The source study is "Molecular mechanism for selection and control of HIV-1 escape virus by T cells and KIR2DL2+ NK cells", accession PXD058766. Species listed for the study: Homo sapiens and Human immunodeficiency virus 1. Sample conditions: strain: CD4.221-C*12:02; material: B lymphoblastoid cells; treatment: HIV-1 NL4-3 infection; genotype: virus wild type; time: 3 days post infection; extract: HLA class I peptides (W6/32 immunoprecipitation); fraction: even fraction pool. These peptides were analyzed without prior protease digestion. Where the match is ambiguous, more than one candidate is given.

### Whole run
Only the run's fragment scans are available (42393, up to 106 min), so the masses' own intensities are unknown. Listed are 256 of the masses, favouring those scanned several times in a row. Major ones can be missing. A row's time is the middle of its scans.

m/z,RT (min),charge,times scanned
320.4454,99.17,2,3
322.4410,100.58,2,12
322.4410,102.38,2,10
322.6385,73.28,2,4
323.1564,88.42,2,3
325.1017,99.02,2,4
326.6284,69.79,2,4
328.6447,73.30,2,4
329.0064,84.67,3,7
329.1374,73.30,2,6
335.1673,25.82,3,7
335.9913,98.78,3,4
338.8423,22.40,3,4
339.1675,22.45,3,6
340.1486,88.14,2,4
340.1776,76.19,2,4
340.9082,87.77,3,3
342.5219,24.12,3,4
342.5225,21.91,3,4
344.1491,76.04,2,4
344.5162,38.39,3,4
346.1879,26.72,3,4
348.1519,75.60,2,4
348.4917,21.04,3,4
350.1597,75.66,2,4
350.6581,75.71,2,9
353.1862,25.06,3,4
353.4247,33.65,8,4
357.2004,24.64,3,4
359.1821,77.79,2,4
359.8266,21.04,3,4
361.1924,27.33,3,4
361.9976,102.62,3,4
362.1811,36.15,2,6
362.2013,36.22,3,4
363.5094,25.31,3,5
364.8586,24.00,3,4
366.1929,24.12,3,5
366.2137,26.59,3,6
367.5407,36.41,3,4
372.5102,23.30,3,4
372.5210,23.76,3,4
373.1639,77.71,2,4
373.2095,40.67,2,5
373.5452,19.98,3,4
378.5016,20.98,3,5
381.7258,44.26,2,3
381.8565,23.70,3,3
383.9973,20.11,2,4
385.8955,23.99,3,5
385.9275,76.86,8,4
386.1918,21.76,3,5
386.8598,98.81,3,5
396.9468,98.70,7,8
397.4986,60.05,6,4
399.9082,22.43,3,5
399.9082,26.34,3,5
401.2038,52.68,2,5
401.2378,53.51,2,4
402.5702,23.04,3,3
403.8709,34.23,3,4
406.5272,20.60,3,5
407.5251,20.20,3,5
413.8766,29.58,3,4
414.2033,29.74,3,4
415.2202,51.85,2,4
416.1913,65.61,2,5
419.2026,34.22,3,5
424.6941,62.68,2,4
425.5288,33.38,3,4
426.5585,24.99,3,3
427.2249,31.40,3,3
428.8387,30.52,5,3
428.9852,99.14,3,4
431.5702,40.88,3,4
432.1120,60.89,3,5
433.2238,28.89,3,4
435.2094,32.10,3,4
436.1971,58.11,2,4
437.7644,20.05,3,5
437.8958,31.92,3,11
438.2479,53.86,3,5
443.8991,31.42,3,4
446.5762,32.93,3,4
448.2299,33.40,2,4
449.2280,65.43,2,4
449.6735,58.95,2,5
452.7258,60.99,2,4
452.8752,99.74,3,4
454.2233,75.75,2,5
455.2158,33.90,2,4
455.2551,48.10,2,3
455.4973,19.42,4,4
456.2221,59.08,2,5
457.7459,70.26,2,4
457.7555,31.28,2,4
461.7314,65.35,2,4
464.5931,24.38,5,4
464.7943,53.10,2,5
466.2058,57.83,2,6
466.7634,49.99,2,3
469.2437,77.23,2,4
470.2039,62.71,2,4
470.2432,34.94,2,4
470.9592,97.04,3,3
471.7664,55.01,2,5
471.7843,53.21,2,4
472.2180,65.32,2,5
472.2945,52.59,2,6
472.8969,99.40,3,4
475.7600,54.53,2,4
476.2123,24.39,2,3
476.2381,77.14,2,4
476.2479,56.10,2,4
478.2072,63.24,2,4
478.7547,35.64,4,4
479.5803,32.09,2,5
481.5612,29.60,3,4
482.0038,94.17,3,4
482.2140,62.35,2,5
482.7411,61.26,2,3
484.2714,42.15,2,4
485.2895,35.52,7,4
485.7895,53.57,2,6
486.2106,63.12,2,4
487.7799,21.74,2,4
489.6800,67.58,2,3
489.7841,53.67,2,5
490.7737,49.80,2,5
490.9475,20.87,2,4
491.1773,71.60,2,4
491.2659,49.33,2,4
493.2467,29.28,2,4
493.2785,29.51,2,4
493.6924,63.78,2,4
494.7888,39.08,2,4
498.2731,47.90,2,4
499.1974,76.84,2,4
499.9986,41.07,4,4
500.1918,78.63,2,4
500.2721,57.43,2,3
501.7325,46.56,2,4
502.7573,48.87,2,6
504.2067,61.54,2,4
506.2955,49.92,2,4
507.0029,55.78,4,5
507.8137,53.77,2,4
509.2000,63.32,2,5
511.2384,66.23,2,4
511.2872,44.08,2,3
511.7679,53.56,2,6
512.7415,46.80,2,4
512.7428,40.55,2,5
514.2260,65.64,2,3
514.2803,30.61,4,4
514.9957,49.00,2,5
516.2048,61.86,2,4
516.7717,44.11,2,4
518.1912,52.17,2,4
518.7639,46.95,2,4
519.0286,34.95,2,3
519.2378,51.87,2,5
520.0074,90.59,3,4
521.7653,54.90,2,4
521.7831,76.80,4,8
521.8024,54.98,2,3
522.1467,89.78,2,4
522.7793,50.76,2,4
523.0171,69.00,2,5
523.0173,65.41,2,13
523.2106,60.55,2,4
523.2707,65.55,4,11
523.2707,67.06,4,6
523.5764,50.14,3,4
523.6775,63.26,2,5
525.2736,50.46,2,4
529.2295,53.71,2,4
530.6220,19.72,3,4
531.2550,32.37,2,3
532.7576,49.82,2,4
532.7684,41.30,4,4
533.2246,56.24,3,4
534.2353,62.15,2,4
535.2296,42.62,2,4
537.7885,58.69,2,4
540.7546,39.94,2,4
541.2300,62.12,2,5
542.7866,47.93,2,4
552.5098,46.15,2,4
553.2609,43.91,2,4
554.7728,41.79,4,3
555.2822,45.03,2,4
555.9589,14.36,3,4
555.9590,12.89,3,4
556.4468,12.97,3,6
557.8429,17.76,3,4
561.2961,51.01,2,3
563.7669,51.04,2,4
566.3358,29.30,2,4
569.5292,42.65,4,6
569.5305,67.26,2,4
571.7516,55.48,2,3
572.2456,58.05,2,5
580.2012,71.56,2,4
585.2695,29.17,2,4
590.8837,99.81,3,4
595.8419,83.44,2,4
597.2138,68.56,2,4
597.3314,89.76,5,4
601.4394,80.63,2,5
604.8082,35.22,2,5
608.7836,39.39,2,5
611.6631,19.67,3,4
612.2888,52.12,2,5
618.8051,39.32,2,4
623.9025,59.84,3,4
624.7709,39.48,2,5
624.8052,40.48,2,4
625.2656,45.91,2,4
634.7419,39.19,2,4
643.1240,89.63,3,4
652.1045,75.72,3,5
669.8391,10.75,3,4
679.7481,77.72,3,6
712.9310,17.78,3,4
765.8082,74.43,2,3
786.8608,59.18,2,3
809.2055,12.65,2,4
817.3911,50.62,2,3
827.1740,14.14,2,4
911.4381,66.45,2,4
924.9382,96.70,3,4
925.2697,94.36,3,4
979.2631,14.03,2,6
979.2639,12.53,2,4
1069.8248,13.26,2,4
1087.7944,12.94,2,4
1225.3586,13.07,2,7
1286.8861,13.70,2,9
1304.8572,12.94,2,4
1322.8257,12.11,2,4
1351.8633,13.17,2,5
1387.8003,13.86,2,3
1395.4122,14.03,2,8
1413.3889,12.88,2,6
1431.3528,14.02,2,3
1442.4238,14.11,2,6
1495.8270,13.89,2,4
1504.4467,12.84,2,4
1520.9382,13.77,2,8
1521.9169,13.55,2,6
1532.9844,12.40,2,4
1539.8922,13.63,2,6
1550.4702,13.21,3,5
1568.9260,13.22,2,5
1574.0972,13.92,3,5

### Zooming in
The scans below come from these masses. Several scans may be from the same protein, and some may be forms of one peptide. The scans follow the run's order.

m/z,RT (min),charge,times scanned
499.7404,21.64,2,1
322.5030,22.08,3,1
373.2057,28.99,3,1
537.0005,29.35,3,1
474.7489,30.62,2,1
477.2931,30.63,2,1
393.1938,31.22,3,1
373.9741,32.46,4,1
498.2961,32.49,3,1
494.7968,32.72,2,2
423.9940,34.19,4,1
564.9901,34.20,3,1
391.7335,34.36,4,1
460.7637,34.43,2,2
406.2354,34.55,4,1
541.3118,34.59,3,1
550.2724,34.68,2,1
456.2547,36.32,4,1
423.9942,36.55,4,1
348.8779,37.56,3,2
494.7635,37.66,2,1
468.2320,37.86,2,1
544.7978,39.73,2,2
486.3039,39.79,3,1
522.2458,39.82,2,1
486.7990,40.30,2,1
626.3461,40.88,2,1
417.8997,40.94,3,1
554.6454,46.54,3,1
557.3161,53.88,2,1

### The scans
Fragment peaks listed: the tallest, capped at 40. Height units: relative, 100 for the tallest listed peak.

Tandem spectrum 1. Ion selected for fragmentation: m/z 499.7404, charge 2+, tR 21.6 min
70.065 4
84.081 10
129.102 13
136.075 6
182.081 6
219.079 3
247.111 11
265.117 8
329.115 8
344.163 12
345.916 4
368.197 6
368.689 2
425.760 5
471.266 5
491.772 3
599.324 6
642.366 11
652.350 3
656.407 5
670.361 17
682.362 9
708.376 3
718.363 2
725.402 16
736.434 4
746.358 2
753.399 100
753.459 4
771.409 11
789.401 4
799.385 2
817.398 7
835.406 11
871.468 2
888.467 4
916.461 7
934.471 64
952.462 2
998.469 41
Fragment annotation:
182.081: y1 +Y
329.115: y2 +M[Oxidation]
471.266: b4
599.324: b6 +GA
670.361: b7 +A
817.398: b8 +M[Oxidation]
265.117: y2-64
652.350: b7-18
753.399: b8-64
799.385: b8-18
642.366: a7
789.401: a8
998.469: precursor
84.081: imm(K-17)
136.075: imm(Y)
Best hit: RAKDGAAM[Oxidation]Y
Match confidence: 75%
Runners-up: REKQGAM[Oxidation]Y (15%)
Source protein: Protein TALPID3 (KIAA0586, Q9BVV6), if the peptide is right

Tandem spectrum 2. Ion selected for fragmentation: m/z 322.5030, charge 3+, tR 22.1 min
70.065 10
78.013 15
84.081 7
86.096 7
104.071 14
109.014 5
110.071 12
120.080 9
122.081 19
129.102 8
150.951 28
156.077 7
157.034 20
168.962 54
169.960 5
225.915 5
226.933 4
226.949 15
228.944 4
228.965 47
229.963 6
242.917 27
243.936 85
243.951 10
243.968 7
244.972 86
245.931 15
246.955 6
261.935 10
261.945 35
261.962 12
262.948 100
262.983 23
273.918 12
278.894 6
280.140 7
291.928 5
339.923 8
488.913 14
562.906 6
Fragment annotation:
156.077: y1 +H
280.140: b3 +HAA
70.065: imm(P)
84.081: imm(K-17)
110.071: imm(H)
120.080: imm(F)
Best hit: HAAPFAKSH
Match confidence: 70%
Runners-up: nothing close
Source protein: Nuclear pore complex protein Nup214 (NUP214, P35658), if the peptide is right

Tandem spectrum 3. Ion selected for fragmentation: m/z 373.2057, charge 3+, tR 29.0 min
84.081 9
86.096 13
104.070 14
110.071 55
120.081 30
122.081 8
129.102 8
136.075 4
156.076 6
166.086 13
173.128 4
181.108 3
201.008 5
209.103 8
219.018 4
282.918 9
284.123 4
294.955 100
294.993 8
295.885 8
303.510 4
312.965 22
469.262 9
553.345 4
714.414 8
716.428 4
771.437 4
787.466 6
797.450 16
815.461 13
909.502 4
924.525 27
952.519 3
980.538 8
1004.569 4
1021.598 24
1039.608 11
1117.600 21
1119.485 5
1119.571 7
Fragment annotation:
166.086: y1 +F
909.502: y7
980.538: y8 +A
209.103: b2 +HA
714.414: b6
815.461: b7 +T
952.519: b8 +H
797.450: b7-18
181.108: a2
787.466: a7
924.525: a8
1117.600: precursor
86.096: imm(L/I)
110.071: imm(H)
120.081: imm(F)
Best hit: HAHRVLTHF
Match confidence: 99%
Runners-up: nothing close
Source protein: Xaa-Arg dipeptidase (PM20D2, Q8IYS1)

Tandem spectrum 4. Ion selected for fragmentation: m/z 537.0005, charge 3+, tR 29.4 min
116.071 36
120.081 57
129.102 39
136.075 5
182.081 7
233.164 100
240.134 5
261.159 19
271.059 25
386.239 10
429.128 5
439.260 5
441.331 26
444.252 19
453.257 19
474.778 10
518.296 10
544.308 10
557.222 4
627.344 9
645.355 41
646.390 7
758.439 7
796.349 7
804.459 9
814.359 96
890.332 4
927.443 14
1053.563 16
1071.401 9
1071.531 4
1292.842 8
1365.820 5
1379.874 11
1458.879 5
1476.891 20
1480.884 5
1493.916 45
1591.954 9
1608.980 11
Fragment annotation:
116.071: y1 +P
474.778: y8^2
1480.884: y12
129.102: b2^2 +KK
1292.842: b10
1379.874: b11 +S
1493.916: b12 +N
1476.891: b12-17
1608.980: precursor
136.075: imm(Y)
Best hit: KKIYKYKKVLSNP
Match confidence: 98%
Runners-up: nothing close
Source protein: C-Maf-inducing protein (CMIP, Q8IY22)

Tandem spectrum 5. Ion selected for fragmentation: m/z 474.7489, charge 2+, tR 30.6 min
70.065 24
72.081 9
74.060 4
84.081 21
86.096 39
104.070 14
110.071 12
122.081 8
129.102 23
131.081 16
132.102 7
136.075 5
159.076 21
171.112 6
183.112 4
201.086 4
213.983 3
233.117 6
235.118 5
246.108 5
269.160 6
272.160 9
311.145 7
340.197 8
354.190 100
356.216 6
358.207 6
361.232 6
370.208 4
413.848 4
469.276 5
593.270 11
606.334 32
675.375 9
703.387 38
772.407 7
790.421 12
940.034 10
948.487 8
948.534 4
Fragment annotation:
132.102: y1 +I
269.160: y2 +H
370.208: y3 +T
469.276: y4 +V
606.334: y5 +H
703.387: y6 +P
790.421: y7 +S
159.076: b2 +SA
246.108: b3 +S
772.407: y7-18
131.081: a2
948.487: precursor
235.118: internal PH
70.065: imm(P)
72.081: imm(V)
74.060: imm(T)
86.096: imm(L/I)
110.071: imm(H)
Best hit: SASPHVTHI
Match confidence: 99%
Runners-up: nothing close
Source protein: Ubiquitin-protein ligase E3B (UBE3B, Q7Z3V4)

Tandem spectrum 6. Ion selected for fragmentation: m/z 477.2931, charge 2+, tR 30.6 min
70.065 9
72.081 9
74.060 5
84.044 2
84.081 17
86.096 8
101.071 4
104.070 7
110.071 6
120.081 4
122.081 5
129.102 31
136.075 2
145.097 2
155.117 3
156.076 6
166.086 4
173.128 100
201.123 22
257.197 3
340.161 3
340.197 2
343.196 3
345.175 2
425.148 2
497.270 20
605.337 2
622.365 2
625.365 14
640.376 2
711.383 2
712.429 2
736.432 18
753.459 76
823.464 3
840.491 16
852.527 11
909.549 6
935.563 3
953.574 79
Fragment annotation:
343.196: y3 +PNL
497.270: y5 +PG
625.365: y6 +K
753.459: y7 +K
852.527: y8 +V
201.123: b2 +TV
736.432: y7-17
74.060: a1
173.128: a2
953.574: precursor
257.197: internal KK
70.065: imm(P)
72.081: imm(V)
84.081: imm(K-17)
86.096: imm(L/I)
Best hit: TVKKPGPNL
Match confidence: 99%
Runners-up: nothing close
Source protein: DNA-(apurinic or apyrimidinic site) endonuclease 2 (APEX2, Q9UBZ4)

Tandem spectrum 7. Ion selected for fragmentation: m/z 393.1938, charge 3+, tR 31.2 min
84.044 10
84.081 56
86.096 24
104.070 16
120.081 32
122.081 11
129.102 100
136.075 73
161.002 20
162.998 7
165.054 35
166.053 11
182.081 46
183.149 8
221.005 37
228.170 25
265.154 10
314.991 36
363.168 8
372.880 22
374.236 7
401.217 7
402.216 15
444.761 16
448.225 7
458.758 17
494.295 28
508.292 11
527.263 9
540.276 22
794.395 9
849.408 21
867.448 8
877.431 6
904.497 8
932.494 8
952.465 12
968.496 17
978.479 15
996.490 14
Fragment annotation:
182.081: y1 +Y
540.276: y4 +RTT
363.168: b3 +KSM[Oxidation]
794.395: b6 +FQR
448.225: b7^2 +T
996.490: b8 +T
877.431: b7-18
932.494: b8-64
978.479: b8-18
968.496: a8
84.044: imm(Q-17)
84.081: imm(K-17)
120.081: imm(F)
136.075: imm(Y)
Best hit: KSM[Oxidation]FQRTTY
Match confidence: 99%
Runners-up: nothing close
Source protein: Eukaryotic translation initiation factor 3 subunit L (EIF3L, Q9Y262)

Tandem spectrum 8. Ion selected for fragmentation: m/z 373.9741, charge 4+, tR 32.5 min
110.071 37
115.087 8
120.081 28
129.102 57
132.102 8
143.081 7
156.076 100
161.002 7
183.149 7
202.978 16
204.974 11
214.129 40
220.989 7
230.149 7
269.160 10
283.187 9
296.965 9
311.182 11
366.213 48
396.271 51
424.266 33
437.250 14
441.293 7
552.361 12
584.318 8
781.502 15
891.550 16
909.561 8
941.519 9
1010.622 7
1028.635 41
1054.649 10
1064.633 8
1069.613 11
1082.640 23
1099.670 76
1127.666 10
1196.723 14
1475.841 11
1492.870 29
Fragment annotation:
156.076: y1 +H
269.160: y2 +I
366.213: y3 +P
437.250: y4 +A
584.318: y5 +F
941.519: y8 +TKQ
1069.613: y9 +K
214.129: b2 +RG
311.182: b3 +P
424.266: b4 +I
552.361: b5 +K
781.502: b7 +TK
909.561: b8 +Q
1127.666: b10 +FA
891.550: b8-18
283.187: a3
396.271: a4
1099.670: a10
1492.870: precursor
230.149: internal KT
110.071: imm(H)
120.081: imm(F)
Best hit: RGPIKTKQFAPIH
Match confidence: 99%
Runners-up: nothing close
Source protein: ATP synthase F(1) complex subunit beta, mitochondrial (ATP5F1B, P06576)

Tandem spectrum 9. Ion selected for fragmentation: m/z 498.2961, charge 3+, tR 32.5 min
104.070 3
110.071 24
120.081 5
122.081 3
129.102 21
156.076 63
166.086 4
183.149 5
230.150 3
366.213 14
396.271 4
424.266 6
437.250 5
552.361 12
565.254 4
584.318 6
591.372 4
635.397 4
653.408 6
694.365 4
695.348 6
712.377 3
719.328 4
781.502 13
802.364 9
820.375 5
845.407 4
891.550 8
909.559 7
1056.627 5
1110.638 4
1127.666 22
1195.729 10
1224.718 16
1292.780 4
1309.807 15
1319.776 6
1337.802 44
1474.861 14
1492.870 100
The same neutral mass as scan 8, at another charge and at about the same time. The peaks in common include scan 8's b5, b7, b8, b10, y1, y3, y4 and y5.
Fragment annotation:
156.076: y1 +H
366.213: y3 +PI
437.250: y4 +A
584.318: y5 +F
712.377: y6 +Q
424.266: b4
552.361: b5 +K
653.408: b6 +T
781.502: b7 +K
909.559: b8 +Q
1056.627: b9 +F
1127.666: b10 +A
1224.718: b11 +P
1337.802: b12 +I
695.348: y6-17
635.397: b6-18
891.550: b8-18
1110.638: b10-17
396.271: a4
1309.807: a12
1492.870: precursor
230.150: internal KT
110.071: imm(H)
120.081: imm(F)
Best hit: RGPIKTKQFAPIH
Match confidence: 99%
Runners-up: nothing close
Source protein: ATP synthase F(1) complex subunit beta, mitochondrial (ATP5F1B, P06576)

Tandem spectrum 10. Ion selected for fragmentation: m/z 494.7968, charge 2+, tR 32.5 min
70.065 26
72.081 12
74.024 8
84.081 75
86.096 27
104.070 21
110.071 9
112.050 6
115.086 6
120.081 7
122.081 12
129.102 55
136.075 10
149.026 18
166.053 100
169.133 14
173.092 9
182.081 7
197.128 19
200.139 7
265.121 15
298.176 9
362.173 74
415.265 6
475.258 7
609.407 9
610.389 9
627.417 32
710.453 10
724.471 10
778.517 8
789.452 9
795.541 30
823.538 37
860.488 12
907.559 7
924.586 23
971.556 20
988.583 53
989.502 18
Fragment annotation:
166.053: y1 +M[Oxidation]
265.121: y2 +V
362.173: y3 +P
475.258: y4 +I
789.452: y7 +SKV
860.488: y8 +A
200.139: b2 +KA
415.265: b4 +SK
627.417: b6 +VI
724.471: b7 +P
823.538: b8 +V
298.176: y3-64
609.407: b6-18
610.389: b6-17
795.541: a8
988.583: precursor
169.133: internal PV-28
197.128: internal PV
70.065: imm(P)
72.081: imm(V)
84.081: imm(K-17)
86.096: imm(L/I)
Best hit: KASKVIPVM[Oxidation]
Match confidence: 99%
Runners-up: nothing close
Source protein: Adenosine 3'-phospho 5'-phosphosulfate transporter 1 (SLC35B2, Q8TB61)

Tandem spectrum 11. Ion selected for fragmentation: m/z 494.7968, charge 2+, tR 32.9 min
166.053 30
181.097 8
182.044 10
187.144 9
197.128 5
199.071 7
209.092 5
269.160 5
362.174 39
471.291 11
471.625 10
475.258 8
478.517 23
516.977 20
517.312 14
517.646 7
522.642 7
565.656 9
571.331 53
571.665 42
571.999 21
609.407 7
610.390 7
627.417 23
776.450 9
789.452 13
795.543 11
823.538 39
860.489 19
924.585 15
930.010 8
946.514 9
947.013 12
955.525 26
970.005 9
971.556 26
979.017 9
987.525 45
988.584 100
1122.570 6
Same precursor as scan 10 and at about the same time. Shared peaks include scan 10's b6, b8, y1, y3, y4, y7 and y8.
Fragment annotation:
166.053: y1 +M[Oxidation]
362.174: y3 +PV
475.258: y4 +I
789.452: y7 +SKV
860.489: y8 +A
627.417: b6
823.538: b8 +PV
269.160: b3-18
609.407: b6-18
610.390: b6-17
795.543: a8
988.584: precursor
Best hit: KASKVIPVM[Oxidation]
Match confidence: 99%
Runners-up: nothing close
Source protein: Adenosine 3'-phospho 5'-phosphosulfate transporter 1 (SLC35B2, Q8TB61)

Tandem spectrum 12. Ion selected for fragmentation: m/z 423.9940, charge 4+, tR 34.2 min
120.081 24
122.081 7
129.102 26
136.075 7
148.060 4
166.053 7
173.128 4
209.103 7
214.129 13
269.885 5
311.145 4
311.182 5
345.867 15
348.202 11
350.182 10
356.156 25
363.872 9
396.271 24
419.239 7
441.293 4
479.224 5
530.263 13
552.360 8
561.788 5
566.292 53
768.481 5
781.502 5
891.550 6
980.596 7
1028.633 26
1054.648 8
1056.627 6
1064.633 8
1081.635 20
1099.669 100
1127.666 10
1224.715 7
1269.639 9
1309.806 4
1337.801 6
Relative to scan 8, this peptide measures about 200.08 Da heavier. Shared peaks include scan 8's b2, b3, b5, b7 and b10. Moved by the same mass: scan 8's y1 to 356.156 (y3 here), y3 to 566.292 (y5 here).
Fragment annotation:
148.060: y1 +E
356.156: y3 +HA
566.292: y5 +PI
214.129: b2 +RG
311.182: b3 +P
552.360: b5 +IK
781.502: b7 +TK
1056.627: b9 +QF
1127.666: b10 +A
1224.715: b11 +P
1337.801: b12 +I
891.550: b8-18
1028.633: a9
1099.669: a10
1309.806: a12
348.202: internal PIH
419.239: internal APIH
120.081: imm(F)
Best hit: RGPIKTKQFAPIHAE
Match confidence: 99%
Runners-up: nothing close
Source protein: ATP synthase F(1) complex subunit beta, mitochondrial (ATP5F1B, P06576)

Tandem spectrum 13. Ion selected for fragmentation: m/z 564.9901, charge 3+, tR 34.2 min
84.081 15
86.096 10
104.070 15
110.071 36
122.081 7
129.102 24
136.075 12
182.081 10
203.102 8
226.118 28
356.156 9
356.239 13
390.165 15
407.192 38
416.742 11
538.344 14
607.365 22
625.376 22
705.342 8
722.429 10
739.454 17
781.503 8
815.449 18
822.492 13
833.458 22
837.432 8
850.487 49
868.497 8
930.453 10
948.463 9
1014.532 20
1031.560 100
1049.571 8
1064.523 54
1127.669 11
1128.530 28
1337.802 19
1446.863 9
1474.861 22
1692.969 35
Same neutral mass as scan 12, in a different charge state and at about the same time. Recurring here: that scan's b7, b10, b12 and y3.
Fragment annotation:
356.156: y3 +HAE
781.503: b7
1127.669: b10 +QFA
1337.802: b12 +PI
1474.861: b13 +H
226.118: y4-18^2
1446.863: a13
84.081: imm(K-17)
86.096: imm(L/I)
110.071: imm(H)
Best hit: RGPIKTKQFAPIHAE
Match confidence: 90%
Runners-up: nothing close
Source protein: ATP synthase F(1) complex subunit beta, mitochondrial (ATP5F1B, P06576)

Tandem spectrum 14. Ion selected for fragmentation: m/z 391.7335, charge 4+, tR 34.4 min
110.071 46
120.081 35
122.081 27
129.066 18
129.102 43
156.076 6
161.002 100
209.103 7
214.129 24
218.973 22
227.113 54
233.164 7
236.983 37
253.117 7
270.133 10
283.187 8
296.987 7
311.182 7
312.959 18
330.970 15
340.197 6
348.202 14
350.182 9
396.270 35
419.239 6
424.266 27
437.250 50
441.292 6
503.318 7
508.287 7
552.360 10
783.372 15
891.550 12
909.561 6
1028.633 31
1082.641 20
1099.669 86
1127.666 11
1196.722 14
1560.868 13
Against scan 8, this peptide measures about 71.04 Da heavier. Recurring here: scan 8's b2, b3, b4, b5, b8 and b10. Shifted by that mass: that scan's y1 to 227.113 (y2 here), y2 to 340.197 (y3 here), y3 to 437.250 (y4 here), y4 to 508.287 (y5 here).
Fragment annotation:
227.113: y2 +HA
340.197: y3 +I
437.250: y4 +P
508.287: y5 +A
214.129: b2 +RG
311.182: b3 +P
424.266: b4 +I
552.360: b5 +K
909.561: b8 +TKQ
1127.666: b10 +FA
209.103: y2-18
419.239: y4-18
891.550: b8-18
283.187: a3
396.270: a4
1099.669: a10
348.202: internal PIH
110.071: imm(H)
120.081: imm(F)
Best hit: RGPIKTKQFAPIHA
Match confidence: 99%
Runners-up: nothing close
Source protein: ATP synthase F(1) complex subunit beta, mitochondrial (ATP5F1B, P06576)

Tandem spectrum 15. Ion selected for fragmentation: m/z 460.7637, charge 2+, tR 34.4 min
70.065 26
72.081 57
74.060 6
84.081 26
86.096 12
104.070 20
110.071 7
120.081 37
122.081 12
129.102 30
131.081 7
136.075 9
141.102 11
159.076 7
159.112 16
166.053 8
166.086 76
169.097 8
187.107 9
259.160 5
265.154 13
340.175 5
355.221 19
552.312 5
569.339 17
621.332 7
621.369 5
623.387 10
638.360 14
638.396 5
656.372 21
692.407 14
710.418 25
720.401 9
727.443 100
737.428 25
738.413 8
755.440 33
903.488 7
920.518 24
Fragment annotation:
166.086: y1 +F
265.154: y2 +V
569.339: b6
656.372: b7 +S
755.440: b8 +V
169.097: b2-17
552.312: b6-17
638.360: b7-18
737.428: b8-18
738.413: b8-17
727.443: a8
920.518: precursor
131.081: internal AS-28
159.076: internal AS
159.112: internal SV-28
187.107: internal SV
70.065: imm(P)
72.081: imm(V)
84.081: imm(K-17)
120.081: imm(F)
Best hit: KGKSPASVF
Match confidence: 90%
Runners-up: nothing close
Source protein: UPF0711 protein C18orf21 (C18orf21, Q32NC0)

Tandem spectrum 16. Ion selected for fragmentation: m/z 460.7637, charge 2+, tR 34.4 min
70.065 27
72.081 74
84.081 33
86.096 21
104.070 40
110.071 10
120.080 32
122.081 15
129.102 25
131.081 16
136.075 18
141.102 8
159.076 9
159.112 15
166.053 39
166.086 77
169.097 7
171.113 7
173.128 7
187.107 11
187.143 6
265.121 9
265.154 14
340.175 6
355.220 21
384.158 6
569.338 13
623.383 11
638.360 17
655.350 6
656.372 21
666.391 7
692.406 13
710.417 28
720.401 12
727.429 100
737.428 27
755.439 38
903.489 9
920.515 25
Same precursor as scan 15 and at about the same time. Shared peaks include scan 15's b6, b7, b8, y1 and y2.
Fragment annotation:
166.086: y1 +F
265.154: y2 +V
569.338: b6
656.372: b7 +S
755.439: b8 +V
169.097: b2-17
638.360: b7-18
737.428: b8-18
920.515: precursor
70.065: imm(P)
72.081: imm(V)
84.081: imm(K-17)
120.080: imm(F)
Best hit: KGKSPASVF
Match confidence: 90%
Runners-up: nothing close
Source protein: UPF0711 protein C18orf21 (C18orf21, Q32NC0)

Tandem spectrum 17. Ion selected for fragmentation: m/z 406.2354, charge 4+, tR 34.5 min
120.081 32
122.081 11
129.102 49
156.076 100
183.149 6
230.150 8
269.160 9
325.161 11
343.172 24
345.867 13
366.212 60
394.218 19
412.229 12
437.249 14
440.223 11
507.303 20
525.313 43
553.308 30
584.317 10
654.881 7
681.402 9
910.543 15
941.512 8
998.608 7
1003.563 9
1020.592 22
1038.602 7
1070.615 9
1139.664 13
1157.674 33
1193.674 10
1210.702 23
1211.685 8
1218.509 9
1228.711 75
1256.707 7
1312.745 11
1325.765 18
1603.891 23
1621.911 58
Relative to scan 8, the neutral mass is about 129.05 Da heavier. Recurring here: that scan's y1, y2, y3, y4, y5 and y8. Shifted by that mass: scan 8's b2 to 343.172 (b3 here), b3 to 440.223 (b4 here), b4 to 553.308 (b5 here), b5 to 681.402 (b6 here), b7 to 910.543 (b8 here).
Fragment annotation:
156.076: y1 +H
269.160: y2 +I
366.212: y3 +P
437.249: y4 +A
584.317: y5 +F
941.512: y8 +TKQ
343.172: b3 +ERG
440.223: b4 +P
553.308: b5 +I
681.402: b6 +K
910.543: b8 +TK
1038.602: b9 +Q
1256.707: b11 +FA
412.229: y7-17^2
325.161: b3-18
1020.592: b9-18
525.313: a5
1228.711: a11
1621.911: precursor
230.150: internal KT
120.081: imm(F)
Best hit: ERGPIKTKQFAPIH
Match confidence: 99%
Runners-up: nothing close
Source protein: ATP synthase F(1) complex subunit beta, mitochondrial (ATP5F1B, P06576)

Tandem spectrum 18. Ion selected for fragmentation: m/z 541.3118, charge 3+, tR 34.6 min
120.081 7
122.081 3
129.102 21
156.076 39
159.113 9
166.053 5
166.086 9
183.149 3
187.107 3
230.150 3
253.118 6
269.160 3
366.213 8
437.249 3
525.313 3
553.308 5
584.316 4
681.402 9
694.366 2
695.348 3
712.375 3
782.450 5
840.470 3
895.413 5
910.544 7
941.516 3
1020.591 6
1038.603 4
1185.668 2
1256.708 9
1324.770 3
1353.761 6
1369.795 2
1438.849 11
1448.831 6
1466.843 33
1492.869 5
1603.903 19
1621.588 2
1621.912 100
Same neutral mass as scan 17, at another charge and at about the same time. Shared peaks include scan 17's b9, b11, y1, y2, y3, y4, y5 and y8.
Fragment annotation:
156.076: y1 +H
269.160: y2 +I
366.213: y3 +P
437.249: y4 +A
584.316: y5 +F
712.375: y6 +Q
840.470: y7 +K
941.516: y8 +T
1492.869: y13
553.308: b5
681.402: b6 +K
782.450: b7 +T
910.544: b8 +K
1038.603: b9 +Q
1185.668: b10 +F
1256.708: b11 +A
1353.761: b12 +P
1466.843: b13 +I
695.348: y6-17
1020.591: b9-18
1448.831: b13-18
525.313: a5
1438.849: a13
1621.912: precursor
230.150: internal KT
120.081: imm(F)
Best hit: ERGPIKTKQFAPIH
Match confidence: 99%
Runners-up: nothing close
Source protein: ATP synthase F(1) complex subunit beta, mitochondrial (ATP5F1B, P06576)

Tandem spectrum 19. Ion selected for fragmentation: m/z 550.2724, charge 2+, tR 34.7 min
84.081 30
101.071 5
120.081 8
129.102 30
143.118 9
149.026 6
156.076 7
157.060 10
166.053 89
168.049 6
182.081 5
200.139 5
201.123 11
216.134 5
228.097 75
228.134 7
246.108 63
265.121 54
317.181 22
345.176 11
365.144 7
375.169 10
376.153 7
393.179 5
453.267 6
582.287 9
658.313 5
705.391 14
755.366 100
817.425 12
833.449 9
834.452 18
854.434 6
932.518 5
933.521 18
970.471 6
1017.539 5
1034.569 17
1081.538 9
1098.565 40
Fragment annotation:
156.076: y1 +H
658.313: y6
755.366: y7 +P
854.434: y8 +V
246.108: b3 +SSA
345.176: b4 +V
157.060: b2-18
228.097: b3-18
317.181: a4
101.071: imm(Q)
Best hit: SSAVPSQSSIH
Match confidence: 90%
Runners-up: nothing close
Source protein: Nuclear pore complex protein Nup214 (NUP214, P35658)

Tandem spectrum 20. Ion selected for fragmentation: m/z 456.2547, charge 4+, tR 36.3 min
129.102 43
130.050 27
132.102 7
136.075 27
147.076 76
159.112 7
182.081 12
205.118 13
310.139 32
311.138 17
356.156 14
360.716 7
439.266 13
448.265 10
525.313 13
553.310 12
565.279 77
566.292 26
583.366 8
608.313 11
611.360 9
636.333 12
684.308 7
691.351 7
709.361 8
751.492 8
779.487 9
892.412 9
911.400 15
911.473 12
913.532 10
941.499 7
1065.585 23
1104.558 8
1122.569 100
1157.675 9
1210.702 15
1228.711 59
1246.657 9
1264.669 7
Relative to scan 18, this peptide measures about 200.08 Da heavier. Recurring here: scan 18's b5. Moved by the same mass: scan 18's y1 to 356.156 (y3 here), y3 to 566.292 (y5 here).
Fragment annotation:
356.156: y3 +HAE
566.292: y5 +PI
553.310: b5
130.050: y1-18
525.313: a5
Best hit: ERGPIKTKQFAPIHAE
Match confidence: 60%
Runners-up: nothing close
Source protein: ATP synthase F(1) complex subunit beta, mitochondrial (ATP5F1B, P06576), if the peptide is right

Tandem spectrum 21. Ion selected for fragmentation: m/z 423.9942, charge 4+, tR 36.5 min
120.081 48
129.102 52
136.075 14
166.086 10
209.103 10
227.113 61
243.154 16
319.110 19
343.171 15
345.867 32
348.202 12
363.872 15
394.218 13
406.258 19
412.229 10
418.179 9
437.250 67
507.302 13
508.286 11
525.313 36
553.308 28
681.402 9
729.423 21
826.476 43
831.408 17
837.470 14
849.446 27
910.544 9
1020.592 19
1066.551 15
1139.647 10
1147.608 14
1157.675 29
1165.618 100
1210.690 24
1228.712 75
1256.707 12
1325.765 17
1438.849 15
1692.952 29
Relative to scan 18, the neutral mass is about 71.03 Da heavier. Recurring here: that scan's b5, b6, b8 and b11. Shifted by that mass: that scan's y1 to 227.113 (y2 here), y3 to 437.250 (y4 here), y4 to 508.286 (y5 here).
Fragment annotation:
227.113: y2 +HA
437.250: y4 +PI
508.286: y5 +A
343.171: b3 +ERG
553.308: b5 +PI
681.402: b6 +K
910.544: b8 +TK
1256.707: b11 +QFA
209.103: y2-18
1020.592: b9-18
525.313: a5
1228.712: a11
1692.952: precursor
348.202: internal PIH
120.081: imm(F)
Best hit: ERGPIKTKQFAPIHA
Match confidence: 99%
Runners-up: nothing close
Source protein: ATP synthase F(1) complex subunit beta, mitochondrial (ATP5F1B, P06576)

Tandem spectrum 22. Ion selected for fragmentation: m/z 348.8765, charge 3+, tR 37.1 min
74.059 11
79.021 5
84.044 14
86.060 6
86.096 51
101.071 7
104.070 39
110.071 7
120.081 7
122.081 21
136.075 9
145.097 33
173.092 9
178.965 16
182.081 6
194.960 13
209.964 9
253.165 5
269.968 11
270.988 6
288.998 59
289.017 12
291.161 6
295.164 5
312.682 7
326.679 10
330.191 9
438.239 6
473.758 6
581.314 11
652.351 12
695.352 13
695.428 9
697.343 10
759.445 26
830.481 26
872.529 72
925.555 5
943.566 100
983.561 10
Fragment annotation:
872.529: y7
943.566: y8 +A
173.092: b2 +TA
925.555: y8-18
74.059: a1
145.097: a2
84.044: imm(E-18)
86.096: imm(L/I)
Best hit: TASRVIREL
Match confidence: 65%
Runners-up: nothing close
Source protein: Transmembrane protein 131 (TMEM131, Q92545), if the peptide is right

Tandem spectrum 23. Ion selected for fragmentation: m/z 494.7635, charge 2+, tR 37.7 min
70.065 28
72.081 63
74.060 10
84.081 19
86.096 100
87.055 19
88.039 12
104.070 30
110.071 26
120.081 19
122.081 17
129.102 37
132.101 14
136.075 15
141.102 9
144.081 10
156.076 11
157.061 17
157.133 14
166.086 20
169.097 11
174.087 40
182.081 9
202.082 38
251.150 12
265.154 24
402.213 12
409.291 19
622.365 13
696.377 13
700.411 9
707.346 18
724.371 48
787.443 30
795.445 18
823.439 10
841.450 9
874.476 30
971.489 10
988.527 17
Fragment annotation:
166.086: y1 +F
265.154: y2 +V
402.213: y3 +H
700.411: y6 +GKI
787.443: y7 +S
874.476: y8 +S
202.082: b2 +NS
724.371: b7
823.439: b8 +V
707.346: b7-17
87.055: a1
174.087: a2
696.377: a7
795.445: a8
251.150: internal IH
72.081: imm(V)
84.081: imm(K-17)
86.096: imm(L/I)
110.071: imm(H)
120.081: imm(F)
Best hit: NSSGKIHVF
Match confidence: 99%
Runners-up: nothing close
Source protein: WD repeat-containing protein 76 (WDR76, Q9H967)

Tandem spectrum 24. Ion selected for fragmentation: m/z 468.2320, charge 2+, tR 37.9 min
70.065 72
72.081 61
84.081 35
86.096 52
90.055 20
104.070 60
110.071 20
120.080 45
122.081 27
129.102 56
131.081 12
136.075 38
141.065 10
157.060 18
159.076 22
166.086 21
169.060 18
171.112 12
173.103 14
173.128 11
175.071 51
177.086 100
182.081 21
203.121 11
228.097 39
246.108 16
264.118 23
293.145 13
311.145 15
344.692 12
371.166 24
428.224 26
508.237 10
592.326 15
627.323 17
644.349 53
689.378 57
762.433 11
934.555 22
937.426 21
Fragment annotation:
90.055: y1 +A
177.086: y2 +S
264.118: y3 +S
508.237: y5 +PF
428.224: b4
159.076: y2-18
246.108: y3-18
169.060: b2-17
70.065: imm(P)
84.081: imm(K-17)
120.080: imm(F)
Best hit: ANKNPFSSA
Match confidence: 99%
Runners-up: nothing close
Source protein: Nuclear pore complex protein Nup214 (NUP214, P35658)

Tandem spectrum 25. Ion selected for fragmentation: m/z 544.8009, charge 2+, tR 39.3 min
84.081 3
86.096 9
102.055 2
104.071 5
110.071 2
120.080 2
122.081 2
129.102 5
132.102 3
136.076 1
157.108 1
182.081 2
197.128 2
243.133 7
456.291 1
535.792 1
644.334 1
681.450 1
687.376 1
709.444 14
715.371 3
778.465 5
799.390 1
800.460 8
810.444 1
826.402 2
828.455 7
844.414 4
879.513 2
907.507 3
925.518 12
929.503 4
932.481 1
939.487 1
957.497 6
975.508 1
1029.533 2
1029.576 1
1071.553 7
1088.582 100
Fragment annotation:
132.102: y1 +L
644.334: b5
715.371: b6 +A
828.455: b7 +L
957.497: b8 +E
243.133: y2-18
810.444: b7-18
939.487: b8-18
687.376: a6
800.460: a7
929.503: a8
535.792: precursor-18^2
84.081: imm(K-17)
86.096: imm(L/I)
102.055: imm(E)
Best hit: RTKEEALEL
Match confidence: 99%
Runners-up: nothing close
Source protein: Peptidyl-prolyl cis-trans isomerase NIMA-interacting 1 (PIN1, Q13526)

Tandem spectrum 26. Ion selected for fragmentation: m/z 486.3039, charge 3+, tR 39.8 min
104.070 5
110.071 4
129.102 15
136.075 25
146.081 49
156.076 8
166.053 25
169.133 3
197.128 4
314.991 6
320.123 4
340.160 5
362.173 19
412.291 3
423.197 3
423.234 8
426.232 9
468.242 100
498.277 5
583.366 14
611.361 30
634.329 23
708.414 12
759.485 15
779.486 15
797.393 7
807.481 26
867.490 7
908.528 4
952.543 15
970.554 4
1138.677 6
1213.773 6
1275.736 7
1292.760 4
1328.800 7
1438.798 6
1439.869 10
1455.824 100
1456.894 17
Fragment annotation:
759.485: y6
1213.773: y10
1328.800: y11 +D
583.366: b10-18^2
1456.894: precursor
Best hit: KDIKNVPFKIVR
Match confidence: 90%
Runners-up: nothing close
Source protein: Stress-70 protein, mitochondrial (HSPA9, P38646)

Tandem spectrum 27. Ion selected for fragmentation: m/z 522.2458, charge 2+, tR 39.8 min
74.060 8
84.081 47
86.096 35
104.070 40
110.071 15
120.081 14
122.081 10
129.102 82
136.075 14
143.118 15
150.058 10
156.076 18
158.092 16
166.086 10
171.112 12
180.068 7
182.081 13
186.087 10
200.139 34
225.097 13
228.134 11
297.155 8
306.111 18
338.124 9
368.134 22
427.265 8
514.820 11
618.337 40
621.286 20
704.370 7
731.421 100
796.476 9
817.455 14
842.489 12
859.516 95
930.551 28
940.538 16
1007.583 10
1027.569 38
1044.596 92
Fragment annotation:
171.112: b2 +VA
143.118: a2
86.096: imm(L/I)
110.071: imm(H)
Best hit: VANDELHVM[Oxidation]
Match confidence: 25%
Runners-up: VANDELH[Oxidation]VM (10%)
Source protein: Lysosomal-trafficking regulator (LYST, Q99698), if the peptide is right

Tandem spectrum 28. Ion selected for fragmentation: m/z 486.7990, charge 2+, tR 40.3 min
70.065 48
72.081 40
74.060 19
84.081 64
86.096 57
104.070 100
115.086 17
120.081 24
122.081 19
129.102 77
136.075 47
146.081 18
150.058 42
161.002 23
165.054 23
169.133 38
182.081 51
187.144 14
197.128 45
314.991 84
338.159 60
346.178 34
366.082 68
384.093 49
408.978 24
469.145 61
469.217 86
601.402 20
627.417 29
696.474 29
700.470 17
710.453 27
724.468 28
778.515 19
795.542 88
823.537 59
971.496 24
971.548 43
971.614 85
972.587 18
Compared with scan 10, the neutral mass is about 16.00 Da lighter. Recurring here: that scan's b6, b7 and b8. Shifted by that mass: scan 10's y1 to 150.058, y3 to 346.178.
Fragment annotation:
150.058: y1 +M
346.178: y3 +PV
627.417: b6
724.468: b7 +P
823.537: b8 +V
696.474: a7
795.542: a8
972.587: precursor
70.065: imm(P)
72.081: imm(V)
84.081: imm(K-17)
86.096: imm(L/I)
Best hit: KASKVIPVM
Match confidence: 90%
Runners-up: nothing close
Source protein: Adenosine 3'-phospho 5'-phosphosulfate transporter 1 (SLC35B2, Q8TB61)

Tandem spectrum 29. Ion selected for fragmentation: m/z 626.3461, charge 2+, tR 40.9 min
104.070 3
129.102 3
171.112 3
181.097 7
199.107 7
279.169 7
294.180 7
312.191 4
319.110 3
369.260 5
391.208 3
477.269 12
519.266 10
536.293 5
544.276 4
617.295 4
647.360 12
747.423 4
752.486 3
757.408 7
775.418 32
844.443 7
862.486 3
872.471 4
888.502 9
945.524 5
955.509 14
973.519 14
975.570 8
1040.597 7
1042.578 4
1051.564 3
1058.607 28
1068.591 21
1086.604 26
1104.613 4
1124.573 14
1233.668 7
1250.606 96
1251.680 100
Fragment annotation:
279.169: y2 +IF
477.269: y4 +PT
391.208: b3 +RAY
519.266: b4 +Q
647.360: b5 +K
775.418: b6 +Q
872.471: b7 +P
973.519: b8 +T
1086.604: b9 +I
757.408: b6-18
955.509: b8-18
1068.591: b9-18
747.423: a6
945.524: a8
1058.607: a9
1251.680: precursor
294.180: internal PTI-18
312.191: internal PTI
Best hit: RAYQKQPTIF
Match confidence: 99%
Runners-up: nothing close
Source protein: Small ribosomal subunit protein uS17 (RPS11, P62280)

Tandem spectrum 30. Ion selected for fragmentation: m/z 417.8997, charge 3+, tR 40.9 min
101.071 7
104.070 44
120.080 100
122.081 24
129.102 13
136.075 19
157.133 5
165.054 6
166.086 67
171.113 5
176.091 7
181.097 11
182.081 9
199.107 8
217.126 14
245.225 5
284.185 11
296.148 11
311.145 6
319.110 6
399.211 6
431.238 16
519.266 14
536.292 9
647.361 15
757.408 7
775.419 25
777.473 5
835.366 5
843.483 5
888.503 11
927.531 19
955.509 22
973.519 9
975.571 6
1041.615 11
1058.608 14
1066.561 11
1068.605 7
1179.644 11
The same neutral mass as scan 29, at another charge and at about the same time. The peaks in common include that scan's b4, b5, b6 and b8.
Fragment annotation:
166.086: y1 +F
519.266: b4
647.361: b5 +K
775.419: b6 +Q
973.519: b8 +PT
757.408: b6-18
955.509: b8-18
171.113: internal PT-28
181.097: internal PT-18
199.107: internal PT
101.071: imm(Q)
120.080: imm(F)
136.075: imm(Y)
Best hit: RAYQKQPTIF
Match confidence: 99%
Runners-up: nothing close
Source protein: Small ribosomal subunit protein uS17 (RPS11, P62280)

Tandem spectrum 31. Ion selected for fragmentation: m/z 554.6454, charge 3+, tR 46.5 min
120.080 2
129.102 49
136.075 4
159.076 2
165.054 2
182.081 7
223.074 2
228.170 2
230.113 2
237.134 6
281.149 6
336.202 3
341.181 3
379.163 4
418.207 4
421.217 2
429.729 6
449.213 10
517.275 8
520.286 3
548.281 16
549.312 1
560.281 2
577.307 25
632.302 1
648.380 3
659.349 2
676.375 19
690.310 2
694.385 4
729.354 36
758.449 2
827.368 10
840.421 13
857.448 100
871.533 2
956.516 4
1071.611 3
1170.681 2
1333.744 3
Fragment annotation:
758.449: y7
871.533: y8 +I
1071.611: y10 +AE
1170.681: y11 +V
1333.744: y12 +Y
159.076: b2 +TG
230.113: b3 +A
694.385: b14^2
129.102: y1-18
136.075: imm(Y)
Best hit: TGAVYVAEIGAKQVQK
Match confidence: 90%
Runners-up: nothing close
Source protein: NHL repeat-containing protein 3 (NHLRC3, Q5JS37)

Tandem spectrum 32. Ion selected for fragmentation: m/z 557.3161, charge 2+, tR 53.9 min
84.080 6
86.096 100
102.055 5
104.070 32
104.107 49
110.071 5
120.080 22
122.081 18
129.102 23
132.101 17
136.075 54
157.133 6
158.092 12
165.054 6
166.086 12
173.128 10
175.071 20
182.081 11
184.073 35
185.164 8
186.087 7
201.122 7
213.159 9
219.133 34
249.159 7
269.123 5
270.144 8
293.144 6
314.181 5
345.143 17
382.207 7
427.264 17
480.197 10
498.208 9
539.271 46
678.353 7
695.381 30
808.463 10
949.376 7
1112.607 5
Fragment annotation:
132.101: y1 +L
219.133: y2 +S
186.087: b2 +NA
314.181: b3 +K
427.264: b4 +L
695.381: b7 +PGN
808.463: b8 +I
201.122: y2-18
678.353: b7-17
158.092: a2
269.123: internal PGN
382.207: internal LPGN
84.080: imm(K-17)
86.096: imm(L/I)
Best hit: NAKLPGNISSL
Match confidence: 99%
Runners-up: nothing close
Source protein: Poly(ADP-ribose) glycohydrolase (PARG, Q86W56)

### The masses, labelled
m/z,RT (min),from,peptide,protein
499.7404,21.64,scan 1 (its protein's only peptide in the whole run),RAKDGAAM[Oxidation]Y (uncertain),"KIAA0586, if the peptide is right (rests on one peptide)"
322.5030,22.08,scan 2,HAAPFAKSH (uncertain),"NUP214, if the peptide is right"
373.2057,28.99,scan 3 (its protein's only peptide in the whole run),HAHRVLTHF,PM20D2 (rests on one peptide)
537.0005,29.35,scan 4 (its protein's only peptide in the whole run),KKIYKYKKVLSNP,CMIP (rests on one peptide)
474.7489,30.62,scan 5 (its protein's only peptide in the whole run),SASPHVTHI,UBE3B (rests on one peptide)
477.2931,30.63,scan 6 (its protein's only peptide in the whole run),TVKKPGPNL,APEX2 (rests on one peptide)
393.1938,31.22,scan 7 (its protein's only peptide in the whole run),KSM[Oxidation]FQRTTY,EIF3L (rests on one peptide)
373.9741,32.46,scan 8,RGPIKTKQFAPIH,ATP5F1B
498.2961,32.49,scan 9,RGPIKTKQFAPIH,ATP5F1B
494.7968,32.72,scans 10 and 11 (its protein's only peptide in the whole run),KASKVIPVM[Oxidation],SLC35B2 (rests on one peptide)
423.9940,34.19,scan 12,RGPIKTKQFAPIHAE,ATP5F1B
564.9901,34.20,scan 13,RGPIKTKQFAPIHAE,ATP5F1B
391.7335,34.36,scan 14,RGPIKTKQFAPIHA,ATP5F1B
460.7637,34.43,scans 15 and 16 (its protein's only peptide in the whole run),KGKSPASVF,C18orf21 (rests on one peptide)
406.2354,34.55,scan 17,ERGPIKTKQFAPIH,ATP5F1B
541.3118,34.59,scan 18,ERGPIKTKQFAPIH,ATP5F1B
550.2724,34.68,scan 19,SSAVPSQSSIH,NUP214
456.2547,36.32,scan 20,ERGPIKTKQFAPIHAE (uncertain),"ATP5F1B, if the peptide is right"
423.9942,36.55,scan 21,ERGPIKTKQFAPIHA,ATP5F1B
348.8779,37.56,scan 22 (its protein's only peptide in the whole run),TASRVIREL (uncertain),"TMEM131, if the peptide is right (rests on one peptide)"
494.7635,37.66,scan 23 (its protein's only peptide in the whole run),NSSGKIHVF,WDR76 (rests on one peptide)
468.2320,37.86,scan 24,ANKNPFSSA,NUP214
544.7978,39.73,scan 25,RTKEEALEL,PIN1
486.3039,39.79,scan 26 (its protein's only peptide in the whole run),KDIKNVPFKIVR,HSPA9 (rests on one peptide)
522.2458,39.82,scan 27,VANDELHVM[Oxidation] (only a guess),"LYST, if the peptide is right"
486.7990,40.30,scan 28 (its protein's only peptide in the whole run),KASKVIPVM,SLC35B2 (rests on one peptide)
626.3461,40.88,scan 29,RAYQKQPTIF,RPS11
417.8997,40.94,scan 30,RAYQKQPTIF,RPS11
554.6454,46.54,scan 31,TGAVYVAEIGAKQVQK,NHLRC3
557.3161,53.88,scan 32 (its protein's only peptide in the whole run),NAKLPGNISSL,PARG (rests on one peptide)

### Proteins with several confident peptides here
- Scans 8, 9, 12, 13, 14, 17, 18 and 21: 5 peptides of ATP synthase F(1) complex subunit beta, mitochondrial (ATP5F1B, P06576). These scans cover residues 154-169 of its 529 residues. Scan 20 may belong here too.
- Scans 19 and 24: 2 peptides of Nuclear pore complex protein Nup214 (NUP214, P35658). These scans cover residues 897-907 and 1898-1906 of its 2090 residues. Scan 2 may belong here too.